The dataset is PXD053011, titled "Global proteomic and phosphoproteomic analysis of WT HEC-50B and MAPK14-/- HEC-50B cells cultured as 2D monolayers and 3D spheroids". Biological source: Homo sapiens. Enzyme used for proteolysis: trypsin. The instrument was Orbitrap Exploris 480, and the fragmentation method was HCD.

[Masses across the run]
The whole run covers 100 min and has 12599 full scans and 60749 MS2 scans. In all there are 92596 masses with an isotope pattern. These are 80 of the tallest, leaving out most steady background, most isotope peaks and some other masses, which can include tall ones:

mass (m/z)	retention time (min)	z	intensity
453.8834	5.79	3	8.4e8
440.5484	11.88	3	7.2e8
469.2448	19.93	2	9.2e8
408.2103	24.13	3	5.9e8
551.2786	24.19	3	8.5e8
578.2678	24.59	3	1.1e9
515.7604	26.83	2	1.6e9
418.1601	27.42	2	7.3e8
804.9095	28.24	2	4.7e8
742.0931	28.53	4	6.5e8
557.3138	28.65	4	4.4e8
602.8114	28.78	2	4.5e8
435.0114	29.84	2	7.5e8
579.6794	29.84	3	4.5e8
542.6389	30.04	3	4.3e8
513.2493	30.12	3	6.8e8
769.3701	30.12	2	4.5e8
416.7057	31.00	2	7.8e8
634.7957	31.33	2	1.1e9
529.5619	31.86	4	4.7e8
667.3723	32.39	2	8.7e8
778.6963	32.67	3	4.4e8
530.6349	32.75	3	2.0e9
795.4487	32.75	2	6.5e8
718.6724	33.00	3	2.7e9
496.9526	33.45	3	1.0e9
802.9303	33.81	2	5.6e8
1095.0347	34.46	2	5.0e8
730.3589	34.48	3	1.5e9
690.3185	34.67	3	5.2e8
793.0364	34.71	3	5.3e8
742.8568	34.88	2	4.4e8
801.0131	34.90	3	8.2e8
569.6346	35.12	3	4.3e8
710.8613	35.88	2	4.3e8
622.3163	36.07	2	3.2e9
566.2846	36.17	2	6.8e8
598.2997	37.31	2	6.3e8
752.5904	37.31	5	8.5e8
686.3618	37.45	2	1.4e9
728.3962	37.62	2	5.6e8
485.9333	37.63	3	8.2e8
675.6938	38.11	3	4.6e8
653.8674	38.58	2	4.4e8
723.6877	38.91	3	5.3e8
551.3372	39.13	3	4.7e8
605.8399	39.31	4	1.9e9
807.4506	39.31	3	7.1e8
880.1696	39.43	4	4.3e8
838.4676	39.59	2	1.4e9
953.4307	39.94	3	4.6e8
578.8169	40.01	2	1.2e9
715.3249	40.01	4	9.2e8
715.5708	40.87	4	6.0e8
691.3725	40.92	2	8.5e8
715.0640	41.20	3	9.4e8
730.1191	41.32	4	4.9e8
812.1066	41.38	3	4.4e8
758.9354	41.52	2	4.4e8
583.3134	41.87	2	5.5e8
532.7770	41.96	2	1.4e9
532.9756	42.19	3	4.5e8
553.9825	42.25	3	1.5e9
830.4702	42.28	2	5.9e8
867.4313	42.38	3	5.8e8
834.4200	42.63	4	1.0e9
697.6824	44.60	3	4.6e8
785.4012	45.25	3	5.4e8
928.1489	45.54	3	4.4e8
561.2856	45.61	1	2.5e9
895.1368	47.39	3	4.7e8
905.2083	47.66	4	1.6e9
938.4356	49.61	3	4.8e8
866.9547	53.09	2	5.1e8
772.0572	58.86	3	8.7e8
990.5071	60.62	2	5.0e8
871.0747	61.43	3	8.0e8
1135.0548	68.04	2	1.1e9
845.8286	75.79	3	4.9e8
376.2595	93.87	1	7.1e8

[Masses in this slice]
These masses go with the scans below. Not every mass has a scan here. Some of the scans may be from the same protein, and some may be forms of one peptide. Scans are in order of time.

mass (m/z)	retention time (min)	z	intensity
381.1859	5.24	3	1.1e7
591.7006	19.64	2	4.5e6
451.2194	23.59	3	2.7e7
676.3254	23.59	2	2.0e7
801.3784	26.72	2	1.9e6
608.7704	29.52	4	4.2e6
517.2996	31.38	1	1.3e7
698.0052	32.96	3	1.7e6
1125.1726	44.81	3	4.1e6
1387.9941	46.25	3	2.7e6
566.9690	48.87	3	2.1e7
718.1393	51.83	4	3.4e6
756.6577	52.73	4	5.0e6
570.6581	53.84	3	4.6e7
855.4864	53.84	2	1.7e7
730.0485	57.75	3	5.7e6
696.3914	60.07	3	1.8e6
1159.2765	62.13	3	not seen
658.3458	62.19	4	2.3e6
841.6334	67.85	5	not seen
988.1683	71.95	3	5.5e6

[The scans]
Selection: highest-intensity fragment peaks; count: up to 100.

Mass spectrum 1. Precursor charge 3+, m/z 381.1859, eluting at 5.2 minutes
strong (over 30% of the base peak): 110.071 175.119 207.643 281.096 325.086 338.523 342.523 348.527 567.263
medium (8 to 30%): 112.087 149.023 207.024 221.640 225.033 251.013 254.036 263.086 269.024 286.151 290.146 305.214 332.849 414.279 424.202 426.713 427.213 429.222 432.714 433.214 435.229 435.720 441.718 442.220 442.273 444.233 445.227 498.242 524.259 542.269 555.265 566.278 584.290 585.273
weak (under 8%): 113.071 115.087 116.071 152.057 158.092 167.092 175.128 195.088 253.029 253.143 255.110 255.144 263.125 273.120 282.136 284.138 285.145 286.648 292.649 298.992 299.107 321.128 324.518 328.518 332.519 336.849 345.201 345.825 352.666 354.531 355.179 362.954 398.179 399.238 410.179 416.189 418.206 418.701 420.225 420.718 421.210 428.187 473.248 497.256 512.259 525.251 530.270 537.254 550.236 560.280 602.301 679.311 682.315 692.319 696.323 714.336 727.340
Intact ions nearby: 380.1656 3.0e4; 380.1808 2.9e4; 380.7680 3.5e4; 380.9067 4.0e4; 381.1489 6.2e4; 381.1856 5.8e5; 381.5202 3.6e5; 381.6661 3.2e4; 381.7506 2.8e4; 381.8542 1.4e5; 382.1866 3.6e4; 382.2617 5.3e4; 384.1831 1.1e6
Proposed sequence: unknown

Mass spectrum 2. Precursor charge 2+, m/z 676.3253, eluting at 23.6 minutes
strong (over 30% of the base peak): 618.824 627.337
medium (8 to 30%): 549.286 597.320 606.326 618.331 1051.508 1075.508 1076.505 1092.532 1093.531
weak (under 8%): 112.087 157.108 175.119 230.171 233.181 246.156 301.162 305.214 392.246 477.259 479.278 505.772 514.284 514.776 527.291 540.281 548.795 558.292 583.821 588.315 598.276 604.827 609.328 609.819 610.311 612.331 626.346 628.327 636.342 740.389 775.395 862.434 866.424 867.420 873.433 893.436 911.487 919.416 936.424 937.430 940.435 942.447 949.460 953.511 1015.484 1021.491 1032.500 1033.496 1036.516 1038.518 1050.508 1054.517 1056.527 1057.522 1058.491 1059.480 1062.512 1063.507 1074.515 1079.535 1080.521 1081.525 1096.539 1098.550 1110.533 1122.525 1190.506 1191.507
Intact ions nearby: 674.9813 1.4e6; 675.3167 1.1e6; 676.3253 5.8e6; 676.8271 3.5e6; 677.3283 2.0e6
Proposed sequence: [TMTpro]-SSFGGGRGS[Phospho]R [high]
Ion assignments: 175.119 y1 +R | 392.246 b1 +[TMTpro]-S | 479.278 b2 +S | 626.346 b3 +F | 740.389 b5 +GG | 953.511 b7 +GR | 477.259 b7++ | 505.772 b8++ +G | 157.108 y1-H2O | 301.162 y3-H3PO4 | 514.284 y5-H3PO4 | 628.327 y7-H3PO4 | 775.395 y8-H3PO4 | 862.434 y9-H3PO4 | 540.281 b9-H3PO4++ | 627.337 prec-H3PO4++ | 112.087 R-NH3 immonium | 305.214 whole tag

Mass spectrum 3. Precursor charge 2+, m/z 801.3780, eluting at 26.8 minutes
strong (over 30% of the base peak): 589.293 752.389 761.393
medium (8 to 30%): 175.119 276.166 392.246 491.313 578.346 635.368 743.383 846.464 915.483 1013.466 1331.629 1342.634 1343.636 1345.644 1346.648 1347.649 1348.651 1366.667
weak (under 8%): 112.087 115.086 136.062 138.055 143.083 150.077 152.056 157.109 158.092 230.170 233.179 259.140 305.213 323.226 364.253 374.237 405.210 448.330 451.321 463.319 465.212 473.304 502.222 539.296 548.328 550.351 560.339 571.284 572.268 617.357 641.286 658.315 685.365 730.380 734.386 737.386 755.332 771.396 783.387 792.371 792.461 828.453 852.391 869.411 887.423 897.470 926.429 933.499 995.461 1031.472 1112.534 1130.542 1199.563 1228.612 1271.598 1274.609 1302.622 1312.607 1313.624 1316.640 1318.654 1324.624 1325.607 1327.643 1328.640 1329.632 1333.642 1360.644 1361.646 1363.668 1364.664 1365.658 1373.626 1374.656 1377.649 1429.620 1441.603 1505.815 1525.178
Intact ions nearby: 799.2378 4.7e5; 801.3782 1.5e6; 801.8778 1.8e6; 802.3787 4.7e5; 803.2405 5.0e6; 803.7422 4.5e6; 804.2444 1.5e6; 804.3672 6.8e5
Proposed sequence: [TMTpro]-SVSGPNS[Phospho]PSETR [very high]
Ion assignments: 175.119 y1 +R | 276.166 y2 +T | 405.210 y3 +E | 589.293 y5 +PS | 392.246 b1 +[TMTpro]-S | 491.313 b2 +V | 578.346 b3 +S | 635.368 b4 +G | 846.464 b6 +PN | 1013.466 b7 +S[Phospho] | 157.109 y1-H2O | 158.092 y1-NH3 | 259.140 y2-NH3 | 571.284 y5-H2O | 572.268 y5-NH3 | 658.315 y6-H3PO4 | 869.411 y8-H3PO4 | 926.429 y9-H3PO4 | 1112.534 y11-H3PO4 | 473.304 b2-H2O | 560.339 b3-H2O | 617.357 b4-H2O | 828.453 b6-H2O | 915.483 b7-H3PO4 | 1228.612 b10-H3PO4 | 364.253 a1 | 463.319 a2 | 550.351 a3 | 752.389 prec-H3PO4++ | 792.371 prec-H2O++ | 112.087 R-NH3 immonium | 305.213 whole tag

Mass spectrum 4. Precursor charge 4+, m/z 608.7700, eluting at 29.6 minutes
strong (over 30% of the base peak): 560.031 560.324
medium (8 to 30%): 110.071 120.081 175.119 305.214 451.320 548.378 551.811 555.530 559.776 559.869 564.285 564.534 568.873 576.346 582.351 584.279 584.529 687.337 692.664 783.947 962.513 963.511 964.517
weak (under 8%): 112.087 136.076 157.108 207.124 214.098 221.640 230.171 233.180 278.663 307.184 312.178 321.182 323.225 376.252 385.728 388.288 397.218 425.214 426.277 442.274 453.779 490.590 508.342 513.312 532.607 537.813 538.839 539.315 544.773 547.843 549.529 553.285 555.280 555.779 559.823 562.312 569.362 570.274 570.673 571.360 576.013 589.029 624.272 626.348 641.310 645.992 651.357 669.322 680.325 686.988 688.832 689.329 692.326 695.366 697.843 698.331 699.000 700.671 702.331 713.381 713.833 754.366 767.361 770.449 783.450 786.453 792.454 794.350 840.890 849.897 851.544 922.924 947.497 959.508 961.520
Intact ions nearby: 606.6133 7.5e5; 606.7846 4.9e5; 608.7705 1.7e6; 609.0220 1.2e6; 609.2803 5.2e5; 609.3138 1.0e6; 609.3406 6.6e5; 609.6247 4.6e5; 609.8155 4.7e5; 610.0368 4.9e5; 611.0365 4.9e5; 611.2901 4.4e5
Proposed sequence: [TMTpro]-AYSSFGGGRGS[Phospho]RGS[Phospho]AGGHGSR [low] / [TMTpro]-AYSS[Phospho]FGGGRGSRGS[Phospho]AGGHGSR [very low] / [TMTpro]-AYSS[Phospho]FGGGRGS[Phospho]RGSAGGHGSR [very low]
Positional isomers that this scan does not fully resolve.
Ion assignments, taking the likeliest candidate: 175.119 y1 +R | 570.274 y6 | 641.310 y7 +A | 376.252 b1 +[TMTpro]-A | 539.315 b2 +Y | 626.348 b3 +S | 713.381 b4 +S | 157.108 y1-H2O | 767.361 y9-H3PO4 | 695.366 b4-H2O | 584.279 prec-H3PO4++++ | 110.071 H immonium | 112.087 R-NH3 immonium | 120.081 F immonium | 136.076 Y immonium | 305.214 whole tag | 584.529 prec-H3PO4++++ isotope

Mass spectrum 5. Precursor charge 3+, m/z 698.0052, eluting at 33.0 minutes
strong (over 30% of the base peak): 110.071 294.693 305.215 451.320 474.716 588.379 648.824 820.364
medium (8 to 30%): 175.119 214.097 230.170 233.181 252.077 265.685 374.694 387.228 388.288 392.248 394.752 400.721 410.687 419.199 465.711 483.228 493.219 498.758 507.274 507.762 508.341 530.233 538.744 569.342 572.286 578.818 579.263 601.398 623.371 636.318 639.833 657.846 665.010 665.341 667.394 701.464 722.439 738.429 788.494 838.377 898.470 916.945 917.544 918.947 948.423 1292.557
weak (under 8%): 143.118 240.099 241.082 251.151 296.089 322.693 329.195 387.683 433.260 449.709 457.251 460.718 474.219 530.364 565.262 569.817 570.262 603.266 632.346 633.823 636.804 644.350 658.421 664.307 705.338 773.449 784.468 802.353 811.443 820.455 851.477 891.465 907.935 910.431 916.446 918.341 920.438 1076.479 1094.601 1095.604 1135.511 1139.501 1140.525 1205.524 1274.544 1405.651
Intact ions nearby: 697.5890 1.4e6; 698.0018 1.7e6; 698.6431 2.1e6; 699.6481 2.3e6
Proposed sequence: [TMTpro]-SDES[Phospho]DQQESLHK[TMTpro] isolated at M+1 [very high]
Ion assignments: 451.320 y1 +K[TMTpro] | 588.379 y2 +H | 294.693 y2++ | 701.464 y3 +L | 788.494 y4 +S | 394.752 y4++ | 917.544 y5 +E | 392.248 b1 +[TMTpro]-S | 507.274 b2 +D | 636.318 b3 +E | 918.341 b5 +S[Phospho]D | 578.818 y7-NH3++ | 705.338 b4-H3PO4 | 820.364 b5-H3PO4 | 948.423 b6-H3PO4 | 1076.479 b7-H3PO4 | 1205.524 b8-H3PO4 | 1292.557 b9-H3PO4 | 1405.651 b10-H3PO4 | 665.010 prec-H3PO4+++ | 251.151 int(LH) | 110.071 H immonium | 305.215 whole tag | 665.341 prec-H3PO4+++ isotope

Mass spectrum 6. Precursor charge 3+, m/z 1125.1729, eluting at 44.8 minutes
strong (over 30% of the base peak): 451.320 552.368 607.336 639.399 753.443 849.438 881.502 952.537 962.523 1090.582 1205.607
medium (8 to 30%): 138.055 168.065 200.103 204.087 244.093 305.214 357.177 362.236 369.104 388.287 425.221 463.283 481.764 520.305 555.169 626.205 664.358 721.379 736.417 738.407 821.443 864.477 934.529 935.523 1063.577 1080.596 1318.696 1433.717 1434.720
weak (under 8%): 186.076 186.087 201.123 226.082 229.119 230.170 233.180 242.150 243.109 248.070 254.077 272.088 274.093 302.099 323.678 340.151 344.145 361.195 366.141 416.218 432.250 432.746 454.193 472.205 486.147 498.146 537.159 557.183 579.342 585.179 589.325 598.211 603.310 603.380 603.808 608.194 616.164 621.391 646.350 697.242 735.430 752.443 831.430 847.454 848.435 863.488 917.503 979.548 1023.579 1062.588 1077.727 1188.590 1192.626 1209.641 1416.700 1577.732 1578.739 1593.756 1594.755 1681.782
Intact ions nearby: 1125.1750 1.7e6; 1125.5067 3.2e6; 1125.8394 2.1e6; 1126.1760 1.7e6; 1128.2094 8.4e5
Proposed sequence: [TMTpro]-GTGSGGQLQDLDC[Carbamidomethyl]SS[Phospho]SDDEGAAQNSTK[TMTpro] [very low] / [TMTpro]-GTGSGGQLQDLDC[Carbamidomethyl]S[Phospho]SSDDEGAAQNSTK[TMTpro] [very low] / [TMTpro]-GTGSGGQLQDLDC[Carbamidomethyl]SSS[Phospho]DDEGAAQNSTK[TMTpro] [very low]
Positional isomers that this scan does not fully resolve.
Ion assignments, taking the likeliest candidate: 451.320 y1 +K[TMTpro] | 552.368 y2 +T | 639.399 y3 +S | 753.443 y4 +N | 881.502 y5 +Q | 952.537 y6 +A | 1023.579 y7 +A | 1080.596 y8 +G | 1209.641 y9 +E | 362.236 b1 +[TMTpro]-G | 463.283 b2 +T | 520.305 b3 +G | 607.336 b4 +S | 664.358 b5 +G | 721.379 b6 +G | 849.438 b7 +Q | 962.523 b8 +L | 1090.582 b9 +Q | 1205.607 b10 +D | 1318.696 b11 +L | 1433.717 b12 +D | 1593.756 b13 +C[Carbamidomethyl] | 621.391 y3-H2O | 735.430 y4-H2O | 736.417 y4-NH3 | 863.488 y5-H2O | 864.477 y5-NH3 | 432.250 y5-H2O++ | 934.529 y6-H2O | 1062.588 y8-H2O | 1063.577 y8-NH3 | 589.325 b4-H2O | 646.350 b5-H2O | 831.430 b7-H2O | 1188.590 b10-NH3 | 1416.700 b12-NH3 | 579.342 a4 | 821.443 a7 | 186.087 int(GQ) | 200.103 int(AQ) | 201.123 int(DL-CO) | 229.119 int(DL) | 242.150 int(QL) | 243.109 int(QN) | 244.093 int(QD) | 248.070 int(C[Carbamidomethyl]S) | 302.099 int(DEG) | 344.145 int(DLD) | 357.177 int(LQD) | 472.205 int(QDLD) | 305.214 whole tag | 1434.720 b12 isotope | 1594.755 b13 isotope

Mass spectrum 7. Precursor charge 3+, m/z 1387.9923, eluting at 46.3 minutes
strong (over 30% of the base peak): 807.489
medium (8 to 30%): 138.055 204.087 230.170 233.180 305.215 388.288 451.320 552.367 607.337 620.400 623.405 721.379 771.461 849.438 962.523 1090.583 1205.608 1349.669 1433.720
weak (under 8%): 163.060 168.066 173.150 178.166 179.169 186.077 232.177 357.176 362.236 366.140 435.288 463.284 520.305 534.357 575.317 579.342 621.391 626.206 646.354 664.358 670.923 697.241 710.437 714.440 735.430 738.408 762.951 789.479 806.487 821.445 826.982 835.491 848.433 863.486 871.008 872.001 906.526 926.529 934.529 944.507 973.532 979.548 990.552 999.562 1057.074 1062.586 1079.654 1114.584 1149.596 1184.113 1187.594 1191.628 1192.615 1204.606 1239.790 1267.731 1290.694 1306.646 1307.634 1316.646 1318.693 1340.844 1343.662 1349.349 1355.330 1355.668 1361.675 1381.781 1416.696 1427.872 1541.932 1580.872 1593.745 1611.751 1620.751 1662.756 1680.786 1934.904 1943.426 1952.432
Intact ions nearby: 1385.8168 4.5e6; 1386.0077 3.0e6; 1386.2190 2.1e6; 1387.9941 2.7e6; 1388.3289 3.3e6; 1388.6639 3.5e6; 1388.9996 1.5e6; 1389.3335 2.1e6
Proposed sequence: [TMTpro]-GTGSGGQLQDLDC[Carbamidomethyl]SSS[Phospho]DDEGAAQNSTK[TMTpro]PSATK[TMTpro] [low] / [TMTpro]-GTGSGGQLQDLDC[Carbamidomethyl]SS[Phospho]SDDEGAAQNSTK[TMTpro]PSATK[TMTpro] [low]
Positional isomers that this scan does not fully resolve.
Ion assignments, taking the likeliest candidate: 451.320 y1 +K[TMTpro] | 552.367 y2 +T | 623.405 y3 +A | 710.437 y4 +S | 807.489 y5 +P | 1239.790 y6 +K[TMTpro] | 620.400 y6++ | 1340.844 y7 +T | 670.923 y7++ | 1427.872 y8 +S | 714.440 y8++ | 771.461 y9++ +N | 835.491 y10++ +Q | 871.008 y11++ +A | 906.526 y12++ +A | 999.562 y14++ +EG | 1057.074 y15++ +D | 1114.584 y16++ +D | 362.236 b1 +[TMTpro]-G | 463.284 b2 +T | 520.305 b3 +G | 607.337 b4 +S | 664.358 b5 +G | 721.379 b6 +G | 849.438 b7 +Q | 962.523 b8 +L | 1090.583 b9 +Q | 1205.608 b10 +D | 1318.693 b11 +L | 1433.720 b12 +D | 1593.745 b13 +C[Carbamidomethyl] | 1680.786 b14 +S | 534.357 y2-H2O | 789.479 y5-H2O | 762.951 y9-NH3++ | 826.982 y10-NH3++ | 926.529 y13-NH3++ | 990.552 y14-H2O++ | 1192.615 y18-H3PO4++ | 646.354 b5-H2O | 944.507 b8-H2O | 1187.594 b10-H2O | 1416.696 b12-NH3 | 435.288 a2 | 579.342 a4 | 821.445 a7 | 934.529 a8 | 1062.586 a9 | 1290.694 a11 | 1355.330 prec-H3PO4+++ | 357.176 int(LQD) | 621.391 int(STK[TMTpro]) | 735.430 int(NSTK[TMTpro]) | 305.215 whole tag | 1355.668 prec-H3PO4+++ isotope

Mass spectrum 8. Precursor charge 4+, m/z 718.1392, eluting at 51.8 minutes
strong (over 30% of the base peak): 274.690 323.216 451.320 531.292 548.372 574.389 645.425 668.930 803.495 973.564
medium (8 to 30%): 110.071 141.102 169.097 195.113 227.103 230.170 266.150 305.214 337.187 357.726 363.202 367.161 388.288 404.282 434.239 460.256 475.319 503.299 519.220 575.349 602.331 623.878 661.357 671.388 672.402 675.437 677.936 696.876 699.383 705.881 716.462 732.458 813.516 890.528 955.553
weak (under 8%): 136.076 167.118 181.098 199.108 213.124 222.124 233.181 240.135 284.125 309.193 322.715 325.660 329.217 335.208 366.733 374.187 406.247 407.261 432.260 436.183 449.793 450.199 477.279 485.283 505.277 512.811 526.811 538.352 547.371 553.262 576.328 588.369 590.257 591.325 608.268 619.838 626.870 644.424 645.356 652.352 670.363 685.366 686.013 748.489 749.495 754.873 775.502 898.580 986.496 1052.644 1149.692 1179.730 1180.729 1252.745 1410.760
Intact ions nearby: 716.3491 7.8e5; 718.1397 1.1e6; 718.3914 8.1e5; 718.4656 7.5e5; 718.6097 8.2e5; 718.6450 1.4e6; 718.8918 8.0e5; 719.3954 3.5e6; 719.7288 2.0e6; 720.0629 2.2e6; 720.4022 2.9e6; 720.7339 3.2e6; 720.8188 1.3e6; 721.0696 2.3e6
Proposed sequence: [TMTpro]-VAVTGAST[Phospho]PEGTAPPPPAAPAPPK[TMTpro] [high] / [TMTpro]-VAVTGASTPEGT[Phospho]APPPPAAPAPPK[TMTpro] [very low]
Positional isomers that this scan does not fully resolve.
Ion assignments, taking the likeliest candidate: 451.320 y1 +K[TMTpro] | 548.372 y2 +P | 274.690 y2++ | 645.425 y3 +P | 323.216 y3++ | 716.462 y4 +A | 813.516 y5 +P | 407.261 y5++ | 1052.644 y8 +PAA | 1149.692 y9 +P | 575.349 y9++ | 623.878 y10++ +P | 672.402 y11++ +P | 404.282 b1 +[TMTpro]-V | 475.319 b2 +A | 574.389 b3 +V | 675.437 b4 +T | 732.458 b5 +G | 803.495 b6 +A | 890.528 b7 +S | 973.564 b8-H3PO4 | 775.502 a6 | 141.102 int(AP-CO) | 167.118 int(PP-CO) | 169.097 int(AP) | 195.113 int(PP) | 199.108 int(PE-CO) | 227.103 int(PE) | 240.135 int(PAA) | 266.150 int(APP) | 284.125 int(PEG) | 337.187 int(PPAA) | 363.202 int(APPP) | 434.239 int(PPPAA) | 460.256 int(PPPPA) | 505.277 int(PPAAPA) | 531.292 int(PPPPAA) | 553.262 int(PEGTAP) | 305.214 whole tag

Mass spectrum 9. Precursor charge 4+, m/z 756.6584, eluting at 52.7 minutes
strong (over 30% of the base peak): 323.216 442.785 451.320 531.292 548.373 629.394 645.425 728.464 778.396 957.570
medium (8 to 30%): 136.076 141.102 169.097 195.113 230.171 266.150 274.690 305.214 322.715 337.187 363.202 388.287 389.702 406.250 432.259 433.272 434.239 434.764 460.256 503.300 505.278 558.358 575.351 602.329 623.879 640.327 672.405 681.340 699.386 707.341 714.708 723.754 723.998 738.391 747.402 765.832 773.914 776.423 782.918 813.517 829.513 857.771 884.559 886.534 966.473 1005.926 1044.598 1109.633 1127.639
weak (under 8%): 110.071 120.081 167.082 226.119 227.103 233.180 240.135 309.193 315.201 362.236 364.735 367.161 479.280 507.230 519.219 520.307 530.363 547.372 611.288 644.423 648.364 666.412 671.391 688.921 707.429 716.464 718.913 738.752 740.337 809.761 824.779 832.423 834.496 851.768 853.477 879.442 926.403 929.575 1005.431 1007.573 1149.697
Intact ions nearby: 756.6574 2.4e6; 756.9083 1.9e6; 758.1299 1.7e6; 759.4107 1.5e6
Compared with scan 8, this peptide measures about 154.08 Da heavier. The peaks in common include that scan's y3, y3++, y4, y5, y9, y9++, y10++ and y11++. Moved by the same mass: that scan's b1 to 558.358 (b3 here), b2 to 629.394 (b4 here), b3 to 728.464 (b5 here), b4 to 829.513 (b6 here), b5 to 886.534 (b7 here).
Proposed sequence: [TMTpro]-GPVAVTGAST[Phospho]PEGTAPPPPAAPAPPK[TMTpro] [high] / [TMTpro]-GPVAVTGASTPEGT[Phospho]APPPPAAPAPPK[TMTpro] [very low]
Positional isomers that this scan does not fully resolve.
Ion assignments, taking the likeliest candidate: 451.320 y1 +K[TMTpro] | 548.373 y2 +P | 274.690 y2++ | 645.425 y3 +P | 323.216 y3++ | 716.464 y4 +A | 813.517 y5 +P | 884.559 y6 +A | 1149.697 y9 +PPA | 575.351 y9++ | 623.879 y10++ +P | 672.405 y11++ +P | 362.236 b1 +[TMTpro]-G | 558.358 b3 +PV | 629.394 b4 +A | 728.464 b5 +V | 829.513 b6 +T | 886.534 b7 +G | 957.570 b8 +A | 1044.598 b9 +S | 1127.639 b10-H3PO4 | 530.363 a3 | 929.575 a8 | 141.102 int(AP-CO) | 169.097 int(AP) | 195.113 int(PP) | 227.103 int(PE) | 240.135 int(PAA) | 266.150 int(APP) | 337.187 int(PPAA) | 363.202 int(APPP) | 434.239 int(PPPAA) | 460.256 int(PPPPA) | 505.278 int(PPAAPA) | 531.292 int(PPPPAA) | 305.214 whole tag

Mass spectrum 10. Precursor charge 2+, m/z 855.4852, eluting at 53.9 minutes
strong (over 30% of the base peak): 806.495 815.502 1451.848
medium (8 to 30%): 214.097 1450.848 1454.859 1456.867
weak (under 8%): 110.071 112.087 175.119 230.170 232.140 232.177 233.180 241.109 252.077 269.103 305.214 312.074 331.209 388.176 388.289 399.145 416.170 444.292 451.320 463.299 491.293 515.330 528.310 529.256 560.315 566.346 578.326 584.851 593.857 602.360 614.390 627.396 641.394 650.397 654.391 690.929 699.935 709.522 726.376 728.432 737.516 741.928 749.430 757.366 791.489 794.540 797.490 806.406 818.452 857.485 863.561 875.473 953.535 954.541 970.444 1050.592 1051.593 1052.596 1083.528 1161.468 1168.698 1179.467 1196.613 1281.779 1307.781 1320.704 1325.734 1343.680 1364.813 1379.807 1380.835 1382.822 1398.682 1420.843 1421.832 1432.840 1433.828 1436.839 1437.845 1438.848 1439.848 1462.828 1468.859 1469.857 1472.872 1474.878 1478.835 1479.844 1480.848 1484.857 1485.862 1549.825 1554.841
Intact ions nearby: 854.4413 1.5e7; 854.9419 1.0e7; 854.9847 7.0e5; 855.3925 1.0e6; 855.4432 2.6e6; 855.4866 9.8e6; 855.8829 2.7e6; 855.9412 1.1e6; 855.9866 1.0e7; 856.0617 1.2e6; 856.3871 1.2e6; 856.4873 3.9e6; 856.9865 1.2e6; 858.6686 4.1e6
Proposed sequence: [TMTpro]-K[TMTpro]GS[Phospho]FSALVGR [very high]
Ion assignments: 175.119 y1 +R | 232.140 y2 +G | 331.209 y3 +V | 444.292 y4 +L | 515.330 y5 +A | 602.360 y6 +S | 749.430 y7 +F | 737.516 b1 +[TMTpro]-K[TMTpro] | 794.540 b2 +G | 1478.835 b8 | 818.452 y8-H3PO4 | 875.473 y9-H3PO4 | 863.561 b3-H3PO4 | 1168.698 b6-H3PO4 | 584.851 b6-H3PO4++ | 1281.779 b7-H3PO4 | 641.394 b7-H3PO4++ | 690.929 b8-H3PO4++ | 709.522 a1 | 806.495 prec-H3PO4++ | 112.087 R-NH3 immonium | 305.214 whole tag | 1479.844 b8 isotope | 1480.848 b8 2nd isotope

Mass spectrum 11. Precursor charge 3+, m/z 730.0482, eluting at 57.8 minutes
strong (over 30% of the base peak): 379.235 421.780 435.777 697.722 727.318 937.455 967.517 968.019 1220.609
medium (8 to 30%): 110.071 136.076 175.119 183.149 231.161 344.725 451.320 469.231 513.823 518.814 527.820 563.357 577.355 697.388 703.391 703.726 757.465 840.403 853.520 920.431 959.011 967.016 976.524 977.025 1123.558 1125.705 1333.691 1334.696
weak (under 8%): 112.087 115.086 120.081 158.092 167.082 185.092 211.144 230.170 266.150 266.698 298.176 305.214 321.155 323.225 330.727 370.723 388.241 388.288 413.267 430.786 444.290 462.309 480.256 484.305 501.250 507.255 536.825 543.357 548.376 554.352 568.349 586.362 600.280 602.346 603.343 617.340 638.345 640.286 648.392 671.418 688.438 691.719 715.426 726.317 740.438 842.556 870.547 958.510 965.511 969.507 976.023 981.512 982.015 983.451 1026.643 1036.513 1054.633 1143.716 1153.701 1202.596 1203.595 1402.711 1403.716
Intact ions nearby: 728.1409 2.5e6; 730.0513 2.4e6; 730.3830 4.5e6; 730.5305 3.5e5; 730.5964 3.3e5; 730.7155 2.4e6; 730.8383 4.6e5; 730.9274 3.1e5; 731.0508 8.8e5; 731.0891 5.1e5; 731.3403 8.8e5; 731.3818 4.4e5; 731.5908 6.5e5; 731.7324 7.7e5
Proposed sequence: [TMTpro]-RVQS[Phospho]LPSVPLSC[Carbamidomethyl]AAYR [very high]
Ion assignments: 175.119 y1 +R | 480.256 y4 +AAY | 640.286 y5 +C[Carbamidomethyl] | 727.318 y6 +S | 840.403 y7 +L | 937.455 y8 +P | 469.231 y8++ | 1123.558 y10 +SV | 1220.609 y11 +P | 1333.691 y12 +L | 231.161 b1++ +[TMTpro]-R | 688.438 b3 +VQ | 344.725 b3++ | 158.092 y1-NH3 | 321.155 y2-NH3 | 920.431 y8-NH3 | 1202.596 y11-H2O | 1402.711 y13-H3PO4 | 543.357 b2-NH3 | 671.418 b3-NH3 | 757.465 b4-H3PO4 | 379.235 b4-H3PO4++ | 870.547 b5-H3PO4 | 435.777 b5-H3PO4++ | 484.305 b6-H3PO4++ | 1054.633 b7-H3PO4 | 527.820 b7-H3PO4++ | 1153.701 b8-H3PO4 | 577.355 b8-H3PO4++ | 617.340 b8-H2O++ | 697.388 prec-H3PO4+++ | 167.082 int(PS-H2O) | 183.149 int(LP-CO) | 185.092 int(PS) | 211.144 int(LP) | 298.176 int(LPS) | 600.280 int(PLSC[Carbamidomethyl]AA) | 112.087 R-NH3 immonium | 136.076 Y immonium | 305.214 whole tag | 697.722 prec-H3PO4+++ isotope | 1203.595 y11-H2O isotope | 1334.696 y12 isotope | 1403.716 y13-H3PO4 isotope

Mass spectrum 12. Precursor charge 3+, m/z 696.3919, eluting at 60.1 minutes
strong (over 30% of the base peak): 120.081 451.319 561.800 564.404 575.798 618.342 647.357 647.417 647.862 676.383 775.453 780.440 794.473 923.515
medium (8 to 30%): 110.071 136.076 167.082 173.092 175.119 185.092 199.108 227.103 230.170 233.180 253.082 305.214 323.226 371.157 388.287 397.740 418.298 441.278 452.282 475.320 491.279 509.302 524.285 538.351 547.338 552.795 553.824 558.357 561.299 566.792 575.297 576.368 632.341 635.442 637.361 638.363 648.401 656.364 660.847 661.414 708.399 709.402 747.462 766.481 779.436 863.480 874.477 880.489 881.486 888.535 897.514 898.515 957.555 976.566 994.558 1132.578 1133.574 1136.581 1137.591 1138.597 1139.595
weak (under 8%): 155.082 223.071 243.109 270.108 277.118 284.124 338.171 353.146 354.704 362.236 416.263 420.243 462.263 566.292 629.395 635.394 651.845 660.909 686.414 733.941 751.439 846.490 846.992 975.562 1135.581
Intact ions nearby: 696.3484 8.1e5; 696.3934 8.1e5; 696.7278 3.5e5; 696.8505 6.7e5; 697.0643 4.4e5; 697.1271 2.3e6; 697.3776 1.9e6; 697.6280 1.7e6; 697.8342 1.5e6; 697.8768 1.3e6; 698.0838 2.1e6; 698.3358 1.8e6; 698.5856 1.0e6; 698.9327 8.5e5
Proposed sequence: [TMTpro]-GLTAFEATDNQAIK[TMTpro] [very high]
Ion assignments: 451.319 y1 +K[TMTpro] | 564.404 y2 +I | 635.442 y3 +A | 647.357 y9++ | 362.236 b1 +[TMTpro]-G | 475.320 b2 +L | 576.368 b3 +T | 794.473 b5 +AF | 923.515 b6 +E | 994.558 b7 +A | 558.357 b3-H2O | 629.395 b4-H2O | 766.481 a5 | 120.081 F immonium | 305.214 whole tag | 647.862 y9++ isotope

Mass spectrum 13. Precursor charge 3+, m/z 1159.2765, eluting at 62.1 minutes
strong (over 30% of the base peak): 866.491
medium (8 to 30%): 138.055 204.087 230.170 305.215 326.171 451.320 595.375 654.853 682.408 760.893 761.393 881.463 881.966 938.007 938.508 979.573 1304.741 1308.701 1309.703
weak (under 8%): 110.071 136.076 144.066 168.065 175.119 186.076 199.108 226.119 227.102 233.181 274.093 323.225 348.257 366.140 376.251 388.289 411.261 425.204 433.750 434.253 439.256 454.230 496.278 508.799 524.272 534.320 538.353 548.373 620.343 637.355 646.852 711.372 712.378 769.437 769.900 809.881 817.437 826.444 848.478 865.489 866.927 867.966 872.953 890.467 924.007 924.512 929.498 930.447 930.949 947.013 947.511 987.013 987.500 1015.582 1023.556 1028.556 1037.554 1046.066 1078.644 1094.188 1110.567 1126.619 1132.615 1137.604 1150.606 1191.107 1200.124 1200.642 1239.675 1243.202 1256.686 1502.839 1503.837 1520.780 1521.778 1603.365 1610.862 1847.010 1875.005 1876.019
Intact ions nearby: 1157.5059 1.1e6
Proposed sequence: [TMTpro]-EEQPAC[Carbamidomethyl]SQPSLPLTLPSPSHQLQQLMVR [low]
Ion assignments: 175.119 y1 +R | 1015.582 y8 | 1239.675 y10 +SH | 620.343 y10++ | 712.378 y12++ +SP | 1520.780 y13 +P | 760.893 y13++ | 817.437 y14++ +L | 867.966 y15++ +T | 924.512 y16++ +L | 1521.778 y27++ | 434.253 b1 +[TMTpro]-E | 110.071 H immonium | 305.215 whole tag | 761.393 y13++ isotope

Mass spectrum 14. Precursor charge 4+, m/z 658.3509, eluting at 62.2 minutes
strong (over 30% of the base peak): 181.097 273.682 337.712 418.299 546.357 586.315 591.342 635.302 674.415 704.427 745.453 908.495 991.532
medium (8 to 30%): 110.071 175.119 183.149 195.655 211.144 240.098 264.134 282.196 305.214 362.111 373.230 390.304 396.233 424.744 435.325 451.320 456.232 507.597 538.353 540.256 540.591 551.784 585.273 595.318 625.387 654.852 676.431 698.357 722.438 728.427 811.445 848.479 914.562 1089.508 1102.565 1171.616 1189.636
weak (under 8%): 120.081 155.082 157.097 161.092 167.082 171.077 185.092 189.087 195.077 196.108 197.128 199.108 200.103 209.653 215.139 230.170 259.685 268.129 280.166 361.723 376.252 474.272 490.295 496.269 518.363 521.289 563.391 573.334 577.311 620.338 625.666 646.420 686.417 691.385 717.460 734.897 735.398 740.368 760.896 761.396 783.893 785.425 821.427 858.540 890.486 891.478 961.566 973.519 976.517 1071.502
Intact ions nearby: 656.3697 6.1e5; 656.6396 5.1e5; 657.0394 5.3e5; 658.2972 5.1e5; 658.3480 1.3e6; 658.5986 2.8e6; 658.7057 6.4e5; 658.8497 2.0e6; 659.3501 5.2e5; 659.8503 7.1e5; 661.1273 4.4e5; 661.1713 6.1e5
Proposed sequence: unassigned

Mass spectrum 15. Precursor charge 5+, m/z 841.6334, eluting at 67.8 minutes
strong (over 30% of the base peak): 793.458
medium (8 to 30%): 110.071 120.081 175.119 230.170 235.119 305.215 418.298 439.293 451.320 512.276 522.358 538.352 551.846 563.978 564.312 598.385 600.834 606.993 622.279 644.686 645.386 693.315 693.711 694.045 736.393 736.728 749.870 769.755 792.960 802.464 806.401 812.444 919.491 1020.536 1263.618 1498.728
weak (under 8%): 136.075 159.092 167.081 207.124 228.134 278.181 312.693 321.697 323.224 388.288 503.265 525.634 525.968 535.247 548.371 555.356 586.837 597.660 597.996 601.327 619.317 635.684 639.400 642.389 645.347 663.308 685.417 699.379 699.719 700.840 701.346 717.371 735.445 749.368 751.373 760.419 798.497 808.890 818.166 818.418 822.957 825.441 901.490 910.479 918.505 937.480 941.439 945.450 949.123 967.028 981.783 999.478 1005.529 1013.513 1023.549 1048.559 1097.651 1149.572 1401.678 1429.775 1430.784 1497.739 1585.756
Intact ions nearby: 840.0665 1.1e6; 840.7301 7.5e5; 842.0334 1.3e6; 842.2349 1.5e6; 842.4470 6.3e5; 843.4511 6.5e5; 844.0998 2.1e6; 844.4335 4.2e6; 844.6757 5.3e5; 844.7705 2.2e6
Proposed sequence: [TMTpro]-LHSFESHK[TMTpro]DEIFQVQWSPHNETILASSGTDR [very high]
Ion assignments: 175.119 y1 +R | 535.247 y5 | 622.279 y6 +S | 693.315 y7 +A | 806.401 y8 +L | 919.491 y9 +I | 1020.536 y10 +T | 1149.572 y11 +E | 1263.618 y12 +N | 700.840 y13++ +H | 1497.739 y14 +P | 749.368 y14++ | 999.478 y18++ | 418.298 b1 +[TMTpro]-L | 555.356 b2 +H | 278.181 b2++ | 642.389 b3 +S | 321.697 b3++ | 918.505 b5 +FE | 1005.529 b6 +S | 503.265 b6++ | 525.634 b8+++ +HK[TMTpro] | 563.978 b9+++ +D | 606.993 b10+++ +E | 644.686 b11+++ +I | 693.711 b12+++ +F | 736.393 b13+++ +Q | 941.439 y17-NH3++ | 312.693 b3-H2O++ | 110.071 H immonium | 120.081 F immonium | 159.092 W immonium | 305.215 whole tag | 525.968 b8+++ isotope | 564.312 b9+++ isotope | 694.045 b12+++ isotope | 701.346 y13++ isotope | 736.728 b13+++ isotope | 749.870 y14++ isotope

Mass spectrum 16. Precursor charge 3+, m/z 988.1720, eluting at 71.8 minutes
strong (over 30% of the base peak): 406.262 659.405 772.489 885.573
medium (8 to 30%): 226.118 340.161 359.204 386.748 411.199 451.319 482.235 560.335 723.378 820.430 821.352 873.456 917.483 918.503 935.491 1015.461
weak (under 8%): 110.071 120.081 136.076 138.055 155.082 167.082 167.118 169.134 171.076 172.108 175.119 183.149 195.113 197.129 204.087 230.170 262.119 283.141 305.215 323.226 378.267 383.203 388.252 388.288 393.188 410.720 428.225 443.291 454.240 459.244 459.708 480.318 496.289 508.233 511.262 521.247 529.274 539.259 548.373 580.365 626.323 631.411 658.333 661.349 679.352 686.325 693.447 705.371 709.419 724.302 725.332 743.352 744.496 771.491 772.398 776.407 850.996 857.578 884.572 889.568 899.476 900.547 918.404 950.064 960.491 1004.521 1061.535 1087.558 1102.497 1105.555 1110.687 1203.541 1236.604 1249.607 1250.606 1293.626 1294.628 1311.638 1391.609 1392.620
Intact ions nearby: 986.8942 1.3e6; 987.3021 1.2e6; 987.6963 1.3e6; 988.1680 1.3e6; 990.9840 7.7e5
Proposed sequence: [TMTpro]-TPGVLLPGAGGAAGFGMTSPPPPTS[Phospho]PSR isolated at M+1 [high]
Ion assignments: 175.119 y1 +R | 359.204 y3 +PS | 724.302 y6 +PTS[Phospho] | 821.352 y7 +P | 918.404 y8 +P | 459.708 y8++ | 1015.461 y9 +P | 508.233 y9++ | 1102.497 y10 +S | 1203.541 y11 +T | 1391.609 y13 +GM | 406.262 b1 +[TMTpro]-T | 560.335 b3 +PG | 659.405 b4 +V | 772.489 b5 +L | 885.573 b6 +L | 1110.687 b9 +PGA | 428.225 y4-H3PO4 | 529.274 y5-H3PO4 | 626.323 y6-H3PO4 | 723.378 y7-H3PO4 | 820.430 y8-H3PO4 | 410.720 y8-H3PO4++ | 917.483 y9-H3PO4 | 459.244 y9-H3PO4++ | 1004.521 y10-H3PO4 | 1105.555 y11-H3PO4 | 1236.604 y12-H3PO4 | 1293.626 y13-H3PO4 | 378.267 a1 | 631.411 a4 | 744.496 a5 | 857.578 a6 | 155.082 int(PG) | 167.118 int(PP-CO) | 195.113 int(PP) | 226.118 int(PGA) | 262.119 int(GFG) | 283.141 int(PGAG) | 340.161 int(PGAGG) | 411.199 int(PGAGGA) | 480.318 int(PGVLL) | 120.081 F immonium | 305.215 whole tag | 1294.628 y13-H3PO4 isotope | 1392.620 y13 isotope

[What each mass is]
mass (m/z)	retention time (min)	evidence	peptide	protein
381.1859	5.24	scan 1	no label	-
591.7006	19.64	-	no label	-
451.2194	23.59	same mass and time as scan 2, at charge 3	[TMTpro]-SSFGGGRGS[Phospho]R	EIF4H
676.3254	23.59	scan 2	[TMTpro]-SSFGGGRGS[Phospho]R	EIF4H
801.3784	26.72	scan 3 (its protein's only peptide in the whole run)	[TMTpro]-SVSGPNS[Phospho]PSETR	MID1 (rests on one peptide)
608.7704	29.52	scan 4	[TMTpro]-AYSSFGGGRGS[Phospho]RGS[Phospho]AGGHGSR (site uncertain)	EIF4H
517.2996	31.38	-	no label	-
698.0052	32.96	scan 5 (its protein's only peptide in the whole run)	[TMTpro]-SDES[Phospho]DQQESLHK[TMTpro] isolated at M+1	EIF2B2 (rests on one peptide)
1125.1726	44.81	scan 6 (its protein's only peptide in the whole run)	[TMTpro]-GTGSGGQLQDLDC[Carbamidomethyl]SS[Phospho]SDDEGAAQNSTK[TMTpro] (site uncertain)	SRPRA (rests on one peptide)
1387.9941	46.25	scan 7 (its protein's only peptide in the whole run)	[TMTpro]-GTGSGGQLQDLDC[Carbamidomethyl]SSS[Phospho]DDEGAAQNSTK[TMTpro]PSATK[TMTpro] (site uncertain)	SRPRA (rests on one peptide)
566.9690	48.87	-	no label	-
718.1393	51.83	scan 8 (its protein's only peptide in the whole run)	[TMTpro]-VAVTGAST[Phospho]PEGTAPPPPAAPAPPK[TMTpro] (site uncertain)	SMG9 (rests on one peptide)
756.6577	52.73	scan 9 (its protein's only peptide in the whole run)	[TMTpro]-GPVAVTGAST[Phospho]PEGTAPPPPAAPAPPK[TMTpro] (site uncertain)	SMG9 (rests on one peptide)
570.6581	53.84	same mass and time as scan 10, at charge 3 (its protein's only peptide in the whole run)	[TMTpro]-K[TMTpro]GS[Phospho]FSALVGR	CUL4A (rests on one peptide)
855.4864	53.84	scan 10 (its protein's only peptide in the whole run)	[TMTpro]-K[TMTpro]GS[Phospho]FSALVGR	CUL4A (rests on one peptide)
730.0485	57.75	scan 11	[TMTpro]-RVQS[Phospho]LPSVPLSC[Carbamidomethyl]AAYR	PNPLA2
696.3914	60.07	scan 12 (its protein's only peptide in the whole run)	[TMTpro]-GLTAFEATDNQAIK[TMTpro]	MTPN (rests on one peptide)
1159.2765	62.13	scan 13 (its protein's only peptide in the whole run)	[TMTpro]-EEQPAC[Carbamidomethyl]SQPSLPLTLPSPSHQLQQLMVR (uncertain)	EP400P1, if the peptide is right (rests on one peptide)
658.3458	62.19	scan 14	no label	-
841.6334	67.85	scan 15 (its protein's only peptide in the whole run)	[TMTpro]-LHSFESHK[TMTpro]DEIFQVQWSPHNETILASSGTDR	RBBP4 (rests on one peptide)
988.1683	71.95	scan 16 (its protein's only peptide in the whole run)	[TMTpro]-TPGVLLPGAGGAAGFGMTSPPPPTS[Phospho]PSR isolated at M+1	EP400P1 (or a close relative) (rests on one peptide)

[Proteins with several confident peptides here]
- Scans 2 and 4: 2 peptides of Eukaryotic translation initiation factor 4H (EIF4H, Q15056). These scans cover residues 11-31 of its 248 residues.
- Scans 6 and 7: 2 peptides of Signal recognition particle receptor subunit alpha (SRPRA, P08240). These scans cover residues 283-314 of its 638 residues.
- Scans 8 and 9: 2 peptides of Nonsense-mediated mRNA decay factor SMG9 (SMG9, Q9H0W8). These scans cover residues 109-134 of its 520 residues.